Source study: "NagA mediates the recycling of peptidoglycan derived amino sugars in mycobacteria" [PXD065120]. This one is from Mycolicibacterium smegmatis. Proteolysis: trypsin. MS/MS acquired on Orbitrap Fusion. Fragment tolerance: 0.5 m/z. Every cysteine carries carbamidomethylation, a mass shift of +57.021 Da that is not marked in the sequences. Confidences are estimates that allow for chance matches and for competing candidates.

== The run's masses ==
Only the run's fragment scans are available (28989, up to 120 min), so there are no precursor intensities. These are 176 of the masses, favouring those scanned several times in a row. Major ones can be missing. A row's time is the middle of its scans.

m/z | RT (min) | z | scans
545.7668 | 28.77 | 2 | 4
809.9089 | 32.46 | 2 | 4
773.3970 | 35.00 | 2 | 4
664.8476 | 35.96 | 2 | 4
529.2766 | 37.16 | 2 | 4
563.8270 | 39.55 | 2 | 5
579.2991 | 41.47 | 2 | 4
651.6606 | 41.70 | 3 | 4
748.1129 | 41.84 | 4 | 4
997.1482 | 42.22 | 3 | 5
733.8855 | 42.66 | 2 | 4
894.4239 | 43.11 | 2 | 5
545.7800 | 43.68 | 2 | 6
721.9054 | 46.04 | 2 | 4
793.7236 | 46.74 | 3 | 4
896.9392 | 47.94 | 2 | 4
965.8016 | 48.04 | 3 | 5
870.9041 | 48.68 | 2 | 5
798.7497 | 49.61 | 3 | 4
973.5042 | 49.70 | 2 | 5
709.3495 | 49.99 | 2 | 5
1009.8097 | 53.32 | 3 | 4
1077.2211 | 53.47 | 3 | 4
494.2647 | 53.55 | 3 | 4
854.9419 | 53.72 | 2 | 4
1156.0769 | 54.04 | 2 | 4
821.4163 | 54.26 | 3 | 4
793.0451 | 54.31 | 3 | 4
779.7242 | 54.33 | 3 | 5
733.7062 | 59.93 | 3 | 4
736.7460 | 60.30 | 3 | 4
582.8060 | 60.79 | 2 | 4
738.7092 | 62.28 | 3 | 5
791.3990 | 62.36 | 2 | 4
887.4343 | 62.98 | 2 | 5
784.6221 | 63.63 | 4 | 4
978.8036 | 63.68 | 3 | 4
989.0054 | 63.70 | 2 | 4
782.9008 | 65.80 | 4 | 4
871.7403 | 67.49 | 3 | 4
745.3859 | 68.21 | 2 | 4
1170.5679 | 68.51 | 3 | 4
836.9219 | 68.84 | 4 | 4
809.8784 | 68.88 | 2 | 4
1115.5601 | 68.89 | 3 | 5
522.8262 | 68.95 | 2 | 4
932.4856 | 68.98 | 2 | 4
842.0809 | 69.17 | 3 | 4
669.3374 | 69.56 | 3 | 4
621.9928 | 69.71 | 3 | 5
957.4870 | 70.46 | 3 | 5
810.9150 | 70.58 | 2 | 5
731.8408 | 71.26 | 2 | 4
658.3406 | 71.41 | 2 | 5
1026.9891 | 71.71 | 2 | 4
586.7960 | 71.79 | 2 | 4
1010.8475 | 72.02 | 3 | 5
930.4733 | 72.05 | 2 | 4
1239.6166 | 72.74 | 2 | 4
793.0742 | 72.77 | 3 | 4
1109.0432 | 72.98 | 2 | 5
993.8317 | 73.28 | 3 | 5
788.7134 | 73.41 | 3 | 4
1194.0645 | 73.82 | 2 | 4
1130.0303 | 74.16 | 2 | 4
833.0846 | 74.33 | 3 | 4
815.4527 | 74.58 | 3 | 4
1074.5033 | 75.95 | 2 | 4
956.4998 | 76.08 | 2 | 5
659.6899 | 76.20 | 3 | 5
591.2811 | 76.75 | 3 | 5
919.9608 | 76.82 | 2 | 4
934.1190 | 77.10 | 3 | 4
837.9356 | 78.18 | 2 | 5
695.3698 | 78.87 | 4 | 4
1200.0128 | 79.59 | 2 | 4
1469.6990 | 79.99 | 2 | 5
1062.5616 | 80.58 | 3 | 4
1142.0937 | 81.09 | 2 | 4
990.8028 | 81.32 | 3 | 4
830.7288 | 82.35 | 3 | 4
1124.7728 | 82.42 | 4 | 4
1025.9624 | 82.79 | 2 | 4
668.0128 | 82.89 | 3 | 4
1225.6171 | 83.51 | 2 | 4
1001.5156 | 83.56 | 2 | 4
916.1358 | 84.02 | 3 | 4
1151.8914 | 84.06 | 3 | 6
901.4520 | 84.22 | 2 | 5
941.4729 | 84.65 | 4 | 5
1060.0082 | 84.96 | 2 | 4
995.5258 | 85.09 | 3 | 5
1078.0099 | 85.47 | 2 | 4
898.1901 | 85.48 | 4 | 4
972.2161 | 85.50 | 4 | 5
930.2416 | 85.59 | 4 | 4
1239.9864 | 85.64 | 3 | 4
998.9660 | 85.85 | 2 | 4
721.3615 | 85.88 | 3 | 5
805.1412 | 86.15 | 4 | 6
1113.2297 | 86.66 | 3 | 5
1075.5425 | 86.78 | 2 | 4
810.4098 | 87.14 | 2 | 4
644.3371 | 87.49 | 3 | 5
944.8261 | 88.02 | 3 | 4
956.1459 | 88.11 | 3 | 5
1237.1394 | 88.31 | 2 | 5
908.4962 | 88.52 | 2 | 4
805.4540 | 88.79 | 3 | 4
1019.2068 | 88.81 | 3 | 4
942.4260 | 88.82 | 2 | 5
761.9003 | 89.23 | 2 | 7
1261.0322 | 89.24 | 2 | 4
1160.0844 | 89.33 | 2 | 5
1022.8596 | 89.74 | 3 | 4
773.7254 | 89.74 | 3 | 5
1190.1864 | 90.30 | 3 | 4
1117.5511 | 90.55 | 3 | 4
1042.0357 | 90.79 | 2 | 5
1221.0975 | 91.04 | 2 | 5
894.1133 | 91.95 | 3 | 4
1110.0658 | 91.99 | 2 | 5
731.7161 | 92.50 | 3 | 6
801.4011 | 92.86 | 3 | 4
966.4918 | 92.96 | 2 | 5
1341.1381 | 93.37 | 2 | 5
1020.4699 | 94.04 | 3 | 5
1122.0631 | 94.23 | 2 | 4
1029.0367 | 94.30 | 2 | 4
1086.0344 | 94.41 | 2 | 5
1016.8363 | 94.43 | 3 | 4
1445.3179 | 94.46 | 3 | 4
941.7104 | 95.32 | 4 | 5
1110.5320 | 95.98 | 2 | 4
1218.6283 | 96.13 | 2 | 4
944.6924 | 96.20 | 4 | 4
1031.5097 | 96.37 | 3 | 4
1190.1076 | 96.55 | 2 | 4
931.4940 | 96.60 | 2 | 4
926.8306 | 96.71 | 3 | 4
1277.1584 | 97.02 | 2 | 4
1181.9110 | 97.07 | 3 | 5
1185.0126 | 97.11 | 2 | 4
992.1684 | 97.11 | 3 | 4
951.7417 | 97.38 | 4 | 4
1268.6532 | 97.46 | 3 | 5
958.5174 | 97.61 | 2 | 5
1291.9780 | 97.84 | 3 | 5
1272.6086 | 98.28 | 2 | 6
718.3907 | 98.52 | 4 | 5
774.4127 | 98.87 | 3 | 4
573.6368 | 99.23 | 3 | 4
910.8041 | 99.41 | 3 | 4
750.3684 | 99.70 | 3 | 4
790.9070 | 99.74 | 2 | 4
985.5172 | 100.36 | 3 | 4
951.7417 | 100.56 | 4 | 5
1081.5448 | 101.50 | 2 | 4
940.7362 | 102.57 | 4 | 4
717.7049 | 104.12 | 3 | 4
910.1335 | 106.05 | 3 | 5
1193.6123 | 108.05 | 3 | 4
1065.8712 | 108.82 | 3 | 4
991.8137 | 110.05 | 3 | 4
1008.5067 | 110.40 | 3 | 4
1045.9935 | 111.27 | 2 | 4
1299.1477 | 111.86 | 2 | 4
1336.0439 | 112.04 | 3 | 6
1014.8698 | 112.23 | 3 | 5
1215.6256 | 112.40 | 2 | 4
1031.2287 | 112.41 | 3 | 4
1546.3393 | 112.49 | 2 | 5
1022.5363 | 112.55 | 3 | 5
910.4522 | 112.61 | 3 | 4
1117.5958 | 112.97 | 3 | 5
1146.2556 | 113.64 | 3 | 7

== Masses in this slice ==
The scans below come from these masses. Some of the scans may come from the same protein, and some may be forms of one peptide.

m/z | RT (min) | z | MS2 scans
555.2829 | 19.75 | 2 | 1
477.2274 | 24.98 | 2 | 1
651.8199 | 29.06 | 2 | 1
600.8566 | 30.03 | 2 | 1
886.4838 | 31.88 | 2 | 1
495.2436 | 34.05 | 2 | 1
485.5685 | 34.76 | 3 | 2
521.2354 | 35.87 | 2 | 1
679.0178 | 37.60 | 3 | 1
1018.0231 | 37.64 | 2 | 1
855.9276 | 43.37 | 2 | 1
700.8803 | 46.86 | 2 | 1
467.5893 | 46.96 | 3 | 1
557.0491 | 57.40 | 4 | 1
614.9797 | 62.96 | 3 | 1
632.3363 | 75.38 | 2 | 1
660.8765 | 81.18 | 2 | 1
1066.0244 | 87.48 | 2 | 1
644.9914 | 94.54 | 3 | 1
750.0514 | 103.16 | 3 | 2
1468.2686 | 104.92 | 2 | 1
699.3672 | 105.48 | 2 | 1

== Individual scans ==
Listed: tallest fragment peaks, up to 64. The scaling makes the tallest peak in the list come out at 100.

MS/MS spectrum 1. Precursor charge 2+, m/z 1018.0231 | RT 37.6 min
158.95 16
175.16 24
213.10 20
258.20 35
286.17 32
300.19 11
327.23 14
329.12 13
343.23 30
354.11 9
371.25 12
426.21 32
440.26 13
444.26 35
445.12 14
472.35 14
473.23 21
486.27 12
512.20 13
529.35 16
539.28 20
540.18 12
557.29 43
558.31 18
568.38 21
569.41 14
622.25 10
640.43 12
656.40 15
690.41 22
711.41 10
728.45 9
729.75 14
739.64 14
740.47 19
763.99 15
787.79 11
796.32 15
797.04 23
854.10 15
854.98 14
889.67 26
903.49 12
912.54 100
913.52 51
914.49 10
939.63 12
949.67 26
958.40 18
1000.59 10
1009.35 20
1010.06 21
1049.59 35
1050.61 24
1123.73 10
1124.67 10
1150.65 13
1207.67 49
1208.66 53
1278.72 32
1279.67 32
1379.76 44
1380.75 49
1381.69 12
Ions assigned: y8 (912.54) | y8 isotope (913.52) | y11 (1207.67) | y13 (1379.76) | b6 (557.29) | b5 (444.26) | y9 (1049.59) | b3 (258.20) | b5-H2O (426.21) | y12 (1278.72) | y12 isotope (1279.67) | y3 (343.23) | y17++ (889.67) | y9 isotope (1050.61) | y1 (175.16) | y13++ (690.41) | y5 (568.38) | parent-H2O++ (1009.35) | b6-H2O (539.28) | b6 isotope (558.31) | a6 (529.35) | b7 (656.40) | y16++ (854.10) | b5 isotope (445.12) | y10 (1150.65) | b4 (329.12) | y6-NH3 (711.41) | b12 (1123.73) | y6 (728.45)
Peptide call: SAVADLVTAGTHPSCPKPAR (99%)

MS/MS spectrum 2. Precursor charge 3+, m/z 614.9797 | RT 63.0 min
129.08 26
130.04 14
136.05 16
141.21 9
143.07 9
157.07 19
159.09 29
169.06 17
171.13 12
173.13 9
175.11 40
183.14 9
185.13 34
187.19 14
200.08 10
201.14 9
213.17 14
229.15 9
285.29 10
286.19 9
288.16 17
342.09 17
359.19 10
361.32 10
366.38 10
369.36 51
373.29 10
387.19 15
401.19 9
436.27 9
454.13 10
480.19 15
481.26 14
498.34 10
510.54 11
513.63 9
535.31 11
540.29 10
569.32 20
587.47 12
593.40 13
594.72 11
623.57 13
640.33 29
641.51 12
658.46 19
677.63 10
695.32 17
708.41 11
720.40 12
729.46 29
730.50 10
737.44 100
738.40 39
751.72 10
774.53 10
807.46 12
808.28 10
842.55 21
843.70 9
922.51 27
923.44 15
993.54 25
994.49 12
Ions assigned: y6 (737.44) | y6++ (369.36) | y1 (175.11) | y6 isotope (738.40) | imm(W) (159.09) | y5 (640.33) | b8 (922.51) | b9 (993.54) | y4 (569.32) | b4 (480.19) | b8 isotope (923.44) | b5 or b11-H2O++ (593.40) | y6-NH3 (720.40) | y5 isotope (641.51) | b9 isotope (994.49) | b7 (807.46) | b6 (708.41) | y2 (361.32) | y3 (498.34) | y4++ (285.29)
Peptide call: NLDHIDVDAIPAAHWR (99%)

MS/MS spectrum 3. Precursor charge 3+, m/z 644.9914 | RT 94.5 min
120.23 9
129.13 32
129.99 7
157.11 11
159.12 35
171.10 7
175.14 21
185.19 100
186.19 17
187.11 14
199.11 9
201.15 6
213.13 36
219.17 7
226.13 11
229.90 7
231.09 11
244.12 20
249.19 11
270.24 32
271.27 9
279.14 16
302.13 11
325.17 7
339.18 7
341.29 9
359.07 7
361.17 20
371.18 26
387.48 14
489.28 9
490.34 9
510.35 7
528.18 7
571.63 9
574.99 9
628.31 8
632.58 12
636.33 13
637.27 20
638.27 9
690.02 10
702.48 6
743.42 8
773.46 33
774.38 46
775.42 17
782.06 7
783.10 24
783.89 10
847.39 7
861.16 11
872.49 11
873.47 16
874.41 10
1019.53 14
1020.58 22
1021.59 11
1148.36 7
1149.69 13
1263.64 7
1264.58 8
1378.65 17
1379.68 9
Ions assigned: a2 (185.19) | b2 (213.13) | imm(W) (159.12) | y5 (773.46) | b3 (270.24) | y12++ (783.10) | y1 (175.14) | y2 (361.17) | y10 (1378.65) | y7 (1019.53) | y5++ (387.48) | y4 (636.33) | y9++ (632.58) | y1-H2O (157.11) | y6 (872.49) | y14++ (861.16) | y10++ (690.02) | y8++ (574.99) | a4 (341.29) | y3 (489.28) | y10 isotope (1379.68) | imm(F) (120.23) | y7++ (510.35) | y9 (1263.64)
Peptide call: VLGVSVDN[+0.9840]EFVHFQWR (50%); VLGVSVDNEFVHFQ[+0.9840]WR (40%)
The site of the modification is ambiguous.

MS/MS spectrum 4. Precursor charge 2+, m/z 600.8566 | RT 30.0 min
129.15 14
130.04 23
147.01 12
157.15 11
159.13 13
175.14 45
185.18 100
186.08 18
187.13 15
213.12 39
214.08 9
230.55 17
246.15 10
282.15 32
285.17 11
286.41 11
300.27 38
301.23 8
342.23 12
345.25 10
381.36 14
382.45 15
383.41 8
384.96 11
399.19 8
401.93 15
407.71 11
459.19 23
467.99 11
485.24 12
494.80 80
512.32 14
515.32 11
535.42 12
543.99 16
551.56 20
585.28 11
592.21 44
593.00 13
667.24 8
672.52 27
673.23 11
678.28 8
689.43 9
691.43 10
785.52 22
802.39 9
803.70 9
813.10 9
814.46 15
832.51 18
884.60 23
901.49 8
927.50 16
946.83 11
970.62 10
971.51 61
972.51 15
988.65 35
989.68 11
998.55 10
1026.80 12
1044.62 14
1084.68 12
Ions assigned: a2 (185.18) | y8++ (494.80) | y8-NH3 (971.51) | y1 (175.14) | parent-H2O++ (592.21) | b2 (213.12) | b3 (300.27) | y8 (988.65) | b3-H2O (282.15) | y3 (459.19) | y9++ (551.56) | y6++ (401.93) | y8-NH3 isotope (972.51) | b4-H2O (381.36) | b5 (512.32) | b9 (1026.80) | y1-H2O (157.15) | y8 isotope (989.68) | y5++ (345.25) | y5 (689.43) | y6 (802.39) | b4 (399.19) | y7 (901.49)
Peptide call: VISVLTEQRR (99%)

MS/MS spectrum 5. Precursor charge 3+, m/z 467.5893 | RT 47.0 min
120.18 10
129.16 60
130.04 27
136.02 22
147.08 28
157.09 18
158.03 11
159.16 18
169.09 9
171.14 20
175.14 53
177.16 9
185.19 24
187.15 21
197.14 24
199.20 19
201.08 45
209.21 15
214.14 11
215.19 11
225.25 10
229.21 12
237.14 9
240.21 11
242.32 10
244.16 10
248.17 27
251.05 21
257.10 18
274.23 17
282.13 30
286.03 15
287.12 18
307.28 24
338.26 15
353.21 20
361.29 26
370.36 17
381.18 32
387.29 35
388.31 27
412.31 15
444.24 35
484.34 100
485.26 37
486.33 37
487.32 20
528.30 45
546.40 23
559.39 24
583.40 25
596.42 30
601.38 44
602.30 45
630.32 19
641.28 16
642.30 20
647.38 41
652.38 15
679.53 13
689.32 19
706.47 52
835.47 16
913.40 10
Ions assigned: y1-H2O (129.16) | b5 (528.30) | y6 (647.38) | b4 (381.18) | b3 (282.13) | y1 (147.08) | y2 (248.17) | y3 (361.29) | a4 (353.21) | y6-NH3 (630.32) | b6 (641.28) | imm(F) (120.18)
Peptide call: SGHVFIINGDLTK (90%)

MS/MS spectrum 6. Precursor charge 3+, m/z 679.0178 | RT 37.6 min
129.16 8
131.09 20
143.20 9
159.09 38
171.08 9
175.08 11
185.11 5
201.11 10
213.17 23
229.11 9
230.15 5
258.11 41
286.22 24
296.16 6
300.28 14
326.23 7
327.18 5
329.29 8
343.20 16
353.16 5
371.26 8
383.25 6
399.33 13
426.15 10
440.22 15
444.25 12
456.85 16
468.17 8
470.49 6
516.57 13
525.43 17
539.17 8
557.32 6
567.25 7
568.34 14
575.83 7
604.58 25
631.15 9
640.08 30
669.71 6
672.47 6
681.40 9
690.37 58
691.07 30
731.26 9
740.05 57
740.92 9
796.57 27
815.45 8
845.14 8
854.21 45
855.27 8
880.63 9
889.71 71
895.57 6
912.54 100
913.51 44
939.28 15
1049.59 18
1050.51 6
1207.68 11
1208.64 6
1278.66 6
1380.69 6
The same neutral mass as scan 1, in a different charge state and at about the same time. The peaks in common include that scan's y5, y8, y9, y11, y12, y13++, y16++ and y17++.
Ions assigned: y8 (912.54) | y17++ (889.71) | y13++ (690.37) | y14++ (740.05) | y16++ (854.21) | y8 isotope (913.51) | b3 (258.11) | b2 (159.09) | y12++ (640.08) | y15++ (796.57) | y11++ (604.58) | a2 (131.09) | y9 (1049.59) | y9++ or y15-H2O+++ (525.43) | y8++ (456.85) | y3 (343.20) | y18++ (939.28) | y5 (568.34) | b5 (444.25) | y11 (1207.68) | y1 (175.08) | b5-H2O (426.15) | y17-H2O++ (880.63) | y13-H2O++ (681.40) | y2-NH3 (229.11) | y16-H2O++ (845.14) | b4 (329.29) | y7 (815.45) | y10++ (575.83) | y3-NH3 (326.23) | y11 isotope (1208.64) | y9 isotope (1050.51) | y12 (1278.66) | b6 (557.32)
Peptide call: SAVADLVTAGTHPSCPKPAR (99%)

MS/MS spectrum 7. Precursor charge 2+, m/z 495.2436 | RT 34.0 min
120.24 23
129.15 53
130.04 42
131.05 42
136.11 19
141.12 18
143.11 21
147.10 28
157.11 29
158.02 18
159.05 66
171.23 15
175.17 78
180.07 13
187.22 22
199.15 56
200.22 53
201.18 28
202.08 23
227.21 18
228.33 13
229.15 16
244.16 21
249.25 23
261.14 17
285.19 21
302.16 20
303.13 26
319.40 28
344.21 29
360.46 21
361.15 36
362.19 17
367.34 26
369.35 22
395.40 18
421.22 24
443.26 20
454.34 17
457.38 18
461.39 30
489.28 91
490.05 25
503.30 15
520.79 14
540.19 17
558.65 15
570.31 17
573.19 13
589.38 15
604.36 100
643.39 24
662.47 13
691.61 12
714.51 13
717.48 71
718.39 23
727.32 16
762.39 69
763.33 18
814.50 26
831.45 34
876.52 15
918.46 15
Ions assigned: y4 (604.36) | y3 (489.28) | y1 (175.17) | y5 (717.48) | a2 (131.05) | y2 (361.15) | y6 (831.45) | y1-H2O (157.11) | y2-NH3 (344.21) | y5 isotope (718.39) | b2-H2O (141.12) | y7 (918.46)
Peptide call: ASNLDQWR (99%)

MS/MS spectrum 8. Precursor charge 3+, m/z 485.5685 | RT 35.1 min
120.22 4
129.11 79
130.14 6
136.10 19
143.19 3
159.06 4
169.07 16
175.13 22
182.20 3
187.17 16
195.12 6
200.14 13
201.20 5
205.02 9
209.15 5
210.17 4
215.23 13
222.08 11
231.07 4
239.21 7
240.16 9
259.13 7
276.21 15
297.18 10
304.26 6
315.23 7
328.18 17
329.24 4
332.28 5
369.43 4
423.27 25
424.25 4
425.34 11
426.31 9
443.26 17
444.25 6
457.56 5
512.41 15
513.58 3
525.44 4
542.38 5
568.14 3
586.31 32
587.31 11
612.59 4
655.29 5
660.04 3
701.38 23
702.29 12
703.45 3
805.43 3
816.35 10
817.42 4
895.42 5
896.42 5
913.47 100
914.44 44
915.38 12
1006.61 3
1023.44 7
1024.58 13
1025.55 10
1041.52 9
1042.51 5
Ions assigned: y7 (913.47) | y7 isotope (914.44) | y4 (586.31) | y3 (423.27) | y5 (701.38) | y1 (175.13) | imm(Y) (136.10) | a2 (187.17) | y8-H2O++ (512.41) | y2 (276.21) | b2 (215.23) | y5 isotope (702.29) | y4 isotope (587.31) | y6 (816.35) | y8 (1041.52) | y2-NH3 (259.13) | y7-NH3 (896.42) | y8 isotope (1042.51) | b5 (542.38) | y7-H2O (895.42) | imm(F) (120.22) | y3 isotope (424.25) | y6 isotope (817.42)
Peptide call: VDAKQPDDYFTR (99%)

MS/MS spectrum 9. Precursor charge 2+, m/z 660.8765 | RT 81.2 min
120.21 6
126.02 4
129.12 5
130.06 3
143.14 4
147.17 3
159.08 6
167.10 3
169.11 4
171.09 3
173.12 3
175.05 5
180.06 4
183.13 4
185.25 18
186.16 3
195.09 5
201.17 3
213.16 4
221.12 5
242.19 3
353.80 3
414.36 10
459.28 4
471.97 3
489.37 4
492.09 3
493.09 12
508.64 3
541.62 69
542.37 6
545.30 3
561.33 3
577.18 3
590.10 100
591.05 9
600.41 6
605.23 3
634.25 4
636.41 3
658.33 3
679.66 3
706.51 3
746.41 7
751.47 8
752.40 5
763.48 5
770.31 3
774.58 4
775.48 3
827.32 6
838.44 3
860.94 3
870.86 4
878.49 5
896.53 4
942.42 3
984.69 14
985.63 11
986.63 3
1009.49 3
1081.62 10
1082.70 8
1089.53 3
Ions assigned: y11++ (590.10) | y10++ (541.62) | y9 (984.69) | y9++ (493.09) | y9 isotope (985.63) | y10 (1081.62) | y10 isotope (1082.70) | y1 (175.05) | b2 (143.14) | y7 (774.58) | y5 (561.33)
Peptide call: AAPPPLNVMAALR (99%)

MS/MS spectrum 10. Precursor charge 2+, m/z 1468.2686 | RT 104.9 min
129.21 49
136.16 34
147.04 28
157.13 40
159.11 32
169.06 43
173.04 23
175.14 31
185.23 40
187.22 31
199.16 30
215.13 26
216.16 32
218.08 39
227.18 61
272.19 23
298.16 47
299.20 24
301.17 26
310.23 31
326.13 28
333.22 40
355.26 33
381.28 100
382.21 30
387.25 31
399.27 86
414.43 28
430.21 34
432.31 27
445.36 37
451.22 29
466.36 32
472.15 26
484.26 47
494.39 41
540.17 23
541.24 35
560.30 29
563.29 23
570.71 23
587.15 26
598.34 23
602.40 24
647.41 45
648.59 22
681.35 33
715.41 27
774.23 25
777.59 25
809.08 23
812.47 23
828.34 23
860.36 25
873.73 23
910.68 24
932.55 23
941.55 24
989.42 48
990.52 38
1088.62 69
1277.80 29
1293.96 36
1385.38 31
Ions assigned: b4-H2O (381.28) | b4 (399.27) | y11 (1088.62) | y1-H2O (129.21) | y10 or y19++ (989.42) | b3 (298.16) | y6 (647.41) | b5-H2O (494.39) | y3 (333.22) | a2 (157.13) | b2 (185.23) | y2 (218.08) | imm(Y) (136.16) | b4-H2O isotope (382.21) | y5 (560.30) | y1 (147.04) | y4 (432.31) | b9-H2O (941.55) | b8 (812.47) | y9 (932.55) | y6 isotope (648.59)
Peptide call: ALLTIGDQFPEYDLTAVVGGDLSKVDAK (90%)

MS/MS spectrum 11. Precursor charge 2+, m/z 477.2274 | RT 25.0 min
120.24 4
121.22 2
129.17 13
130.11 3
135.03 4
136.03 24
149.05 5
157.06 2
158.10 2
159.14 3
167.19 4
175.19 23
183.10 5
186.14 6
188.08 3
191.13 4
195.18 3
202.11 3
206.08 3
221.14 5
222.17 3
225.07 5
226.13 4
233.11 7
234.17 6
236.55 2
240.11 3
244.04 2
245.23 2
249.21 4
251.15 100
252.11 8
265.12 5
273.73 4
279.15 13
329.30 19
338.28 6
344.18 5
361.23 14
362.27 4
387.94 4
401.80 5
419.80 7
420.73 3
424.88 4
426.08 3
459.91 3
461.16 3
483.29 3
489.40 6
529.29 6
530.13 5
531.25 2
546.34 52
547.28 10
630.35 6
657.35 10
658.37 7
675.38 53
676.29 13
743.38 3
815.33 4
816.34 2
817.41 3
Ions assigned: a2 (251.15) | y5 (675.38) | y4 (546.34) | imm(Y) (136.03) | y1 (175.19) | y5-H2O++ (329.30) | y2 (361.23) | b2 (279.15) | y5 isotope (676.29) | y4 isotope (547.28) | y5-H2O (657.35) | y3 (489.40) | y4-NH3 (529.29) | y2-NH3 (344.18) | y2 isotope (362.27) | imm(W) (159.14)
Peptide call: DYEGKWR (99%)

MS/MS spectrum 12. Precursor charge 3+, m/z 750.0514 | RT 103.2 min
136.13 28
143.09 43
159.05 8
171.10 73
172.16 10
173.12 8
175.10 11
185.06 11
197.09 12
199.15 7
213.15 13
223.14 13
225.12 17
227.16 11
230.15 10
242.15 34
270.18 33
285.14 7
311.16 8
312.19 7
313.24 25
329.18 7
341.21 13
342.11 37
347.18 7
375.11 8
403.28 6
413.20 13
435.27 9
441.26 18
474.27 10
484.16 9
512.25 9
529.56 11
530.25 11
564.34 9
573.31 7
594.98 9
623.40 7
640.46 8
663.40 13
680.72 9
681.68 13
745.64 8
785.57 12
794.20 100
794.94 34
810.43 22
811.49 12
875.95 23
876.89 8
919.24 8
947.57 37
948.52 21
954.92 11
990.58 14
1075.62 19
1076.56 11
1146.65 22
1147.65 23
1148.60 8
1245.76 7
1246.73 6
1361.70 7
Ions assigned: y13++ (794.20) | b2 (171.10) | a2 (143.09) | y7 (947.57) | a3 (242.15) | b3 (270.18) | imm(Y) (136.13) | a4 (313.24) | y9 (1146.65) | y6 (810.43) | y7 isotope (948.52) | y8 (1075.62) | b4 (341.21) | y5 (663.40) | y6 isotope (811.49) | y1 (175.10) | y16++ (954.92) | y8 isotope (1076.56) | y7++ (474.27) | y4 (564.34) | y11++ (680.72) | y3 (435.27) | y12++ (745.64) | y15++ (919.24) | y10 (1245.76) | y10++ (623.40) | y10 isotope (1246.73)
Peptide call: VAVAASYPEDVAQHFVEFLR (99%)

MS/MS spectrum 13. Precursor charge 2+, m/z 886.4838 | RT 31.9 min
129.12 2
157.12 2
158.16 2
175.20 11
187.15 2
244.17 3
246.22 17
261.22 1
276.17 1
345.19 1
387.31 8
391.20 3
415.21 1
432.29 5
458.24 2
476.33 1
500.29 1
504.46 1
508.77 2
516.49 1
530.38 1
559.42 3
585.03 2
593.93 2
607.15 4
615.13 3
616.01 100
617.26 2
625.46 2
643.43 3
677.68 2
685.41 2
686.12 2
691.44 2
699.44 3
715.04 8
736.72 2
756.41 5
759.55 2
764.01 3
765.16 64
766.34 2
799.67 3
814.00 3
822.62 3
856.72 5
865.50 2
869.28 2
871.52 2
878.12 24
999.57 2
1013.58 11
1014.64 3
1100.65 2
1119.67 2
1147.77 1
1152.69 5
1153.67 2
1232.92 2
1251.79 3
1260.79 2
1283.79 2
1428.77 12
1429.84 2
Ions assigned: y12++ (765.16) | y2 (246.22) | y8 (1013.58) | y1 (175.20) | y9-NH3 (1152.69) | b7 (856.72) | b11++ (699.44) | y13++ (822.62) | b13++ (799.67) | b12++ (764.01) | y8 isotope (1014.64) | b2 (244.17) | y10-NH3 (1251.79) | b3 (391.20) | b6 (759.55) | y11++ (691.44) | y9-NH3 isotope (1153.67) | b10 (1260.79)
Peptide call: KDFIVRPYQIHEAR (99%)

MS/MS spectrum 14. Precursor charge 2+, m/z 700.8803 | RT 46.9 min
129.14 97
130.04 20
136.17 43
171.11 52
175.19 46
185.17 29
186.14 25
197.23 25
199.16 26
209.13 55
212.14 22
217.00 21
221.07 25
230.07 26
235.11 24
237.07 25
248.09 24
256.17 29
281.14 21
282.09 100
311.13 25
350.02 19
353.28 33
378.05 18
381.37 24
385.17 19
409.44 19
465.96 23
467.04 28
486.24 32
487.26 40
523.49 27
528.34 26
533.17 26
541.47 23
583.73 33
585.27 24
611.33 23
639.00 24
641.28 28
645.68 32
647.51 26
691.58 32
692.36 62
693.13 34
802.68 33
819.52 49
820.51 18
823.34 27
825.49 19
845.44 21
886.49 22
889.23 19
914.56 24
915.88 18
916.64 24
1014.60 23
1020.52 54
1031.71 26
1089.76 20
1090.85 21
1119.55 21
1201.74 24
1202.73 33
The same neutral mass as scan 5, in a different charge state and at about the same time. The peaks in common include scan 5's b3, b5, b6, y2 and y6.
Ions assigned: b3 (282.09) | y1-H2O (129.14) | y9 (1020.52) | parent-H2O++ (691.58) | b6 (641.28) | y6 (647.51) | y5 (533.17) | b5 (528.34) | y2-H2O (230.07) | y2 (248.09) | y10 (1119.55)
Peptide call: SGHVFIINGDLTK (99%)

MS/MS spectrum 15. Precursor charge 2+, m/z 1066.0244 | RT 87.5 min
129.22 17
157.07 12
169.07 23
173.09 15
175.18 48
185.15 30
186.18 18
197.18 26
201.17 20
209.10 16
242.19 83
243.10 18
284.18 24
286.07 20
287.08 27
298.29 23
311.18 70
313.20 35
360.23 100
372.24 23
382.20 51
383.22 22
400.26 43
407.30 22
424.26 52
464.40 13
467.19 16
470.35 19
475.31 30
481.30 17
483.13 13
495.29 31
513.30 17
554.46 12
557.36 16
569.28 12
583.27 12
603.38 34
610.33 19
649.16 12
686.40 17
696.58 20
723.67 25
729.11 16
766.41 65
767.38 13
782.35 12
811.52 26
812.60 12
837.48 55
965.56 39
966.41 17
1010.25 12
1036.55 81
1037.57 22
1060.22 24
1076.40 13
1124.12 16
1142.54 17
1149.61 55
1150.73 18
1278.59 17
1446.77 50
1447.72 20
Ions assigned: y4 (360.23) | b3 (242.19) | y10 (1036.55) | y7 (766.41) | y8 (837.48) | y11 (1149.61) | b5-H2O (382.20) | y14 (1446.77) | y1 (175.18) | b5 (400.26) | y9 (965.56) | b4 (313.20) | y6 (603.38) | b6-H2O (495.29) | y5 (475.31) | a5 (372.24) | y10 isotope (1037.57) | y14 isotope (1447.72) | y11 isotope (1150.73) | y9 isotope (966.41) | y12 (1278.59) | b2 (129.22) | b6 (513.30) | y7 isotope (767.38) | b9 (782.35) | y1-H2O (157.07)
Peptide call: GALASIGDPAELAQAYQDGGAR (99%)

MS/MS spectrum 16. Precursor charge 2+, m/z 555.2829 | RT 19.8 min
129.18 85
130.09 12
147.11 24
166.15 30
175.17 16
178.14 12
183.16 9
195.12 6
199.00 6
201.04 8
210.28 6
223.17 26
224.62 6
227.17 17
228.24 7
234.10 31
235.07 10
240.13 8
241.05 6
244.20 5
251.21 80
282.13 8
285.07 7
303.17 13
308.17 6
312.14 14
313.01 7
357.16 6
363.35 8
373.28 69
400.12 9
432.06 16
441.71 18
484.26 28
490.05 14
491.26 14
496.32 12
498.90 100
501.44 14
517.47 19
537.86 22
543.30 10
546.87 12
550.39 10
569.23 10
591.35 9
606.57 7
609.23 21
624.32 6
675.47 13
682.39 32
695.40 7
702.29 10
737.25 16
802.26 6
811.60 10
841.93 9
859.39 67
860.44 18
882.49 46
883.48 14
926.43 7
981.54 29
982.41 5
Ions assigned: y9++ (498.90) | y1-H2O (129.18) | b2 (251.21) | y3 (373.28) | y8 (859.39) | y4-NH3 (484.26) | a2 (223.17) | y1 (147.11) | b6 (609.23) | y8 isotope (860.44) | b7 (737.25) | y4 (501.44) | b6-H2O (591.35) | b3 (308.17) | y7 (802.26)
Peptide call: LHGSVDQPEK (99%)

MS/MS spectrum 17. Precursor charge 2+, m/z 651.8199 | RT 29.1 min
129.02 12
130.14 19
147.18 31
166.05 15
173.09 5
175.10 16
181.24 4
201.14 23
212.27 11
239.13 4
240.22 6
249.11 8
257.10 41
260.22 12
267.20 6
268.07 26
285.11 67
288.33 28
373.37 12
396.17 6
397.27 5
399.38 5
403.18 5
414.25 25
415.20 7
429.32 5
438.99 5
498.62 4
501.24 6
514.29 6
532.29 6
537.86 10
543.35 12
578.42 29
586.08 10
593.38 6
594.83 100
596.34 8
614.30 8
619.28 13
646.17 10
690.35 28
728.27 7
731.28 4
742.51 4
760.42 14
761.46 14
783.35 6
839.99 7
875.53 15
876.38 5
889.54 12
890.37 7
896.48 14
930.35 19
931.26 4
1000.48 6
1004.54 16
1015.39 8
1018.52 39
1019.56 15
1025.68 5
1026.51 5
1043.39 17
Ions assigned: b2 (285.11) | a2 (257.10) | y9 (1018.52) | y1 (147.18) | y10++ (578.42) | y5++ (288.33) | b3 (414.25) | b8 (930.35) | y1-NH3 (130.14) | b9 (1043.39) | y9 isotope (1019.56) | y7 (760.42) | b4 (543.35) | y3 (373.37) | y8 (889.54) | y1-H2O (129.02) | y2 (260.22) | b5 (614.30) | b5-H2O (596.34) | y8 isotope (890.37) | b3 isotope (415.20) | b6 (728.27) | b2-H2O (267.20) | y9-H2O (1000.48) | b3-H2O (396.17) | b8 isotope (931.26) | y7-H2O (742.51)
Peptide call: FHEEANSDLIK (99%)

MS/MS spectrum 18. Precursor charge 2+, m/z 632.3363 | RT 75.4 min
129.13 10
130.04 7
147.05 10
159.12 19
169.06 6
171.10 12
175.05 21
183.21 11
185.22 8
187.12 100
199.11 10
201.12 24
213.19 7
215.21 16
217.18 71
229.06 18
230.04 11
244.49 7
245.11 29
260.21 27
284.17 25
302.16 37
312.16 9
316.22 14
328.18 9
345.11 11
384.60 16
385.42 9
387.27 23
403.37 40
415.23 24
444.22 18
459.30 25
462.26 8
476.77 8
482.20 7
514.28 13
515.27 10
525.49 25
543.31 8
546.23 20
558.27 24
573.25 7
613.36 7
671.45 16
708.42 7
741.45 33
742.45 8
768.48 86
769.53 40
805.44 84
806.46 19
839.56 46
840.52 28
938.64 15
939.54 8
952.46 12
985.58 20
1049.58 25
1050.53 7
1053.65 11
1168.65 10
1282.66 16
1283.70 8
Ions assigned: a2 (187.12) | y7 (805.44) | y7++ (403.37) | y2 (260.21) | a3 (284.17) | b4 (459.30) | y9++ (525.49) | y9 (1049.58) | y7 isotope (806.46) | y4-H2O (444.22) | b2 (215.21) | y8 (952.46) | y1 (147.05) | y1-H2O (129.13) | b3 (312.16) | y4 (462.26) | y8++ (476.77) | y5-H2O (543.31) | y9 isotope (1050.53) | y6 (708.42)
Peptide call: TLPFPM[+15.9949]VSDLK (99%)

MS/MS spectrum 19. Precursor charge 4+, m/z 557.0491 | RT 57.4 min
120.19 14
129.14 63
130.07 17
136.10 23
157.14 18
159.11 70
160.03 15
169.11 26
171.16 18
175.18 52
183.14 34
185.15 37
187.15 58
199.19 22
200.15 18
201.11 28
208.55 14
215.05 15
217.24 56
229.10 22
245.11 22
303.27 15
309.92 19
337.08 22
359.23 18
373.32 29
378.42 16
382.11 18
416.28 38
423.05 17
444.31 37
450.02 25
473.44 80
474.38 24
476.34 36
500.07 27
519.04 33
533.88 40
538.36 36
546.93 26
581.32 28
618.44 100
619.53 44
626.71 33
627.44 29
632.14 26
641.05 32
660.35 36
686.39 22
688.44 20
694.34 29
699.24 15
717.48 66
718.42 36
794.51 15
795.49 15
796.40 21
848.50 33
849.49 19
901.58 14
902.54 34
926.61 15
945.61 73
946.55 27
Ions assigned: y5 (618.44) | y8++ (473.44) | y8 (945.61) | y6 (717.48) | y1 (175.18) | y5 isotope (619.53) | y3 (416.28) | y6 isotope (718.42) | b2-NH3 (183.14) | y7 (848.50) | b9++ (519.04) | b11++ (641.05) | b6 (694.34) | b5 (581.32) | y8 isotope (946.55) | b3++ (169.11) | y9++ (546.93) | b3 (337.08) | y7 isotope (849.49) | y5++ (309.92) | y1-H2O (157.14) | y2 (303.27) | b14-H2O++ (795.49) | a7 (794.51) | imm(F) (120.19)
Peptide call: AQHEDLKTLPFPMVSDLKR (99%)

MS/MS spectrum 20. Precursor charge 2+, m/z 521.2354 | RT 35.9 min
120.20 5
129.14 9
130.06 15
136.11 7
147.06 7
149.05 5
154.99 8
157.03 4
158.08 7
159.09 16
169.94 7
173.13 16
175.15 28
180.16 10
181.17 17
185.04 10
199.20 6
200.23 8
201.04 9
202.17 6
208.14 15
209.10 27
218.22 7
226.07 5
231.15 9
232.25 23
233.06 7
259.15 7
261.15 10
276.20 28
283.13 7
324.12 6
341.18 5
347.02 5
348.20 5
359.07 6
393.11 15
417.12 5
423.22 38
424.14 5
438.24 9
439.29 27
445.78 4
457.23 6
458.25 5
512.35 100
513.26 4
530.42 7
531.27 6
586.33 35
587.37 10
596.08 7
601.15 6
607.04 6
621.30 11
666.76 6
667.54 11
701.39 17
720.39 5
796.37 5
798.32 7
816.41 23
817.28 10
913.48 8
Against scan 8, this peptide measures about 413.23 Da lighter. Shared peaks include scan 8's y1, y2, y3, y4, y5, y6 and y7.
Ions assigned: parent-H2O++ (512.35) | y3 (423.22) | y4 (586.33) | y1 (175.15) | y2 (276.20) | b2-NH3 (209.10) | y6 (816.41) | y5 (701.39) | b2-H2O (208.14) | y6 isotope (817.28) | y4 isotope (587.37) | b4-H2O (438.24) | y7 (913.48) | y1-NH3 (158.08) | y6-H2O (798.32) | y2-NH3 (259.15) | imm(Y) (136.11) | b3-NH3 (324.12) | y7++ (457.23) | b5-H2O (601.15) | b3 (341.18) | b2 (226.07) | y3 isotope (424.14) | imm(F) (120.20)
Peptide call: QPDDYFTR (99%)

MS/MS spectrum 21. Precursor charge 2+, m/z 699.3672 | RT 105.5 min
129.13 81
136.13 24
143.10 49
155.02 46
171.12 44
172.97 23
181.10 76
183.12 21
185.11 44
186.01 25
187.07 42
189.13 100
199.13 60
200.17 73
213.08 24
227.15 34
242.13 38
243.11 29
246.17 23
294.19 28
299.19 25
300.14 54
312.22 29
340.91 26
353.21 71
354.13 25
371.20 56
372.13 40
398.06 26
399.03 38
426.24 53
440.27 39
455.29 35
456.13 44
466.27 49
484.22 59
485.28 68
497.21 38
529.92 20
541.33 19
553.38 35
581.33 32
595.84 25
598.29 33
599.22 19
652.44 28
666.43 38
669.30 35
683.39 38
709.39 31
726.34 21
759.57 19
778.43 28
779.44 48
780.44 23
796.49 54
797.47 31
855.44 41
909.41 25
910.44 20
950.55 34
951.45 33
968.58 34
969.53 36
Ions assigned: y2 (189.13) | b4-H2O (353.21) | b5 (484.22) | b4 (371.20) | b5-H2O (466.27) | b2-H2O (155.02) | y2-H2O (171.12) | b9 (855.44) | a3 (242.13) | b7 (669.30) | b10 (968.58) | b6 (598.29) | b6-NH3 (581.33) | b7-NH3 (652.44) | y4-H2O (299.19) | y3 (246.17) | b2 (172.97) | b8 (726.34)
Peptide call: GDPTINAGELLAGAV (99%)

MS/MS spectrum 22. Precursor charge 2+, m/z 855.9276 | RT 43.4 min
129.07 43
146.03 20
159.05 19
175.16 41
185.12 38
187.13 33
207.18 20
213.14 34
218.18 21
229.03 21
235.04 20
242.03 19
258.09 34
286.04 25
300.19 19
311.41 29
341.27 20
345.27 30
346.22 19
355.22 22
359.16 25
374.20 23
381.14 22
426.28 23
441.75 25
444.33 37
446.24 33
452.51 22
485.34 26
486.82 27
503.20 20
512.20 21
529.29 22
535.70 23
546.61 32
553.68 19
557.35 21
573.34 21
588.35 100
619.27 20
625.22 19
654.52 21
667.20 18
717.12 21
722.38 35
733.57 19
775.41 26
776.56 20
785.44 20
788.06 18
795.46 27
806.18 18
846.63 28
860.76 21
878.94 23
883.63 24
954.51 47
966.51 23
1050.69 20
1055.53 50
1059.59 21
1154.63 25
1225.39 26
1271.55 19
Relative to scan 6, the neutral mass is about 324.19 Da lighter. Shared peaks include that scan's b2, b3, b5 and b6. Shifted by that mass: scan 6's y8 to 588.35 (y5 here), y12 to 954.51 (y9 here).
Ions assigned: y5 (588.35) | y10 (1055.53) | y9 (954.51) | y1-H2O (129.07) | b5 (444.33) | b3 (258.09) | y11 (1154.63) | b5-H2O (426.28) | a6 (529.29) | b14++ (654.52) | b6 (557.35) | b2 (159.05)
Peptide call: SAVADLVTAGTHPSCPK (99%)

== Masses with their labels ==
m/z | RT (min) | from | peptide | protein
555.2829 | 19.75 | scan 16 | LHGSVDQPEK | Uncharacterized protein (I7F7Z3)
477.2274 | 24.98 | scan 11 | DYEGKWR | MSMEG_4891
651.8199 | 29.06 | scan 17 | FHEEANSDLIK | Uncharacterized protein (I7F7Z3)
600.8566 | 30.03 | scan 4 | VISVLTEQRR | trpC
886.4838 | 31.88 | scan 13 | KDFIVRPYQIHEAR | trpC
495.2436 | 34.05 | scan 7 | ASNLDQWR | Glyoxalase II, GloB (I7FXY9)
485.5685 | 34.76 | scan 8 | VDAKQPDDYFTR | MSMEG_4891
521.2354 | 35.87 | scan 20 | QPDDYFTR | MSMEG_4891
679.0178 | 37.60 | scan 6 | SAVADLVTAGTHPSCPKPAR | trpC
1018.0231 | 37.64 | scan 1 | SAVADLVTAGTHPSCPKPAR | trpC
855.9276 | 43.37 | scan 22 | SAVADLVTAGTHPSCPK | trpC
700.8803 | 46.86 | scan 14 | SGHVFIINGDLTK | Uncharacterized protein (I7F7Z3)
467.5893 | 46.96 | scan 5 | SGHVFIINGDLTK | Uncharacterized protein (I7F7Z3)
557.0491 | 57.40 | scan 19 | AQHEDLKTLPFPMVSDLKR | MSMEG_4891
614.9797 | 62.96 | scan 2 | NLDHIDVDAIPAAHWR | Trk system potassium uptake protein TrkA (A0QW13)
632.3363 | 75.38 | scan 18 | TLPFPM[+15.9949]VSDLK | MSMEG_4891
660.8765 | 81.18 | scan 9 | AAPPPLNVMAALR | trpC
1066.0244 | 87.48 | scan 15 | GALASIGDPAELAQAYQDGGAR | trpC
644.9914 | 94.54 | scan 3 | VLGVSVDN[+0.9840]EFVHFQWR (site uncertain) | MSMEG_4891
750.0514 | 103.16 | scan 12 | VAVAASYPEDVAQHFVEFLR | Decarboxylase (I7FJI8)
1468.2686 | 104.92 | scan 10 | ALLTIGDQFPEYDLTAVVGGDLSKVDAK | MSMEG_4891
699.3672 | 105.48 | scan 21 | GDPTINAGELLAGAV | MSMEG_4891

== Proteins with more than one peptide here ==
- Scans 1, 4, 6, 9, 13, 15 and 22: 6 peptides of Indole-3-glycerol phosphate synthase (trpC, A0QX95). These scans cover residues 36-48, 66-97, 119-132 and 253-272 of its 272 residues.
- Scans 3, 8, 10, 11, 18, 19, 20 and 21: 8 peptides of Alkyl hydroperoxide reductase C (MSMEG_4891, A0R1V9). These scans cover residues 2-37, 42-48, 82-116 and 181-195 of its 195 residues.
- Scans 5, 14, 16 and 17: 3 peptides of Uncharacterized protein (MSMEI_1229, I7F7Z3). These scans cover residues 2-14, 183-193 and 335-344 of its 512 residues.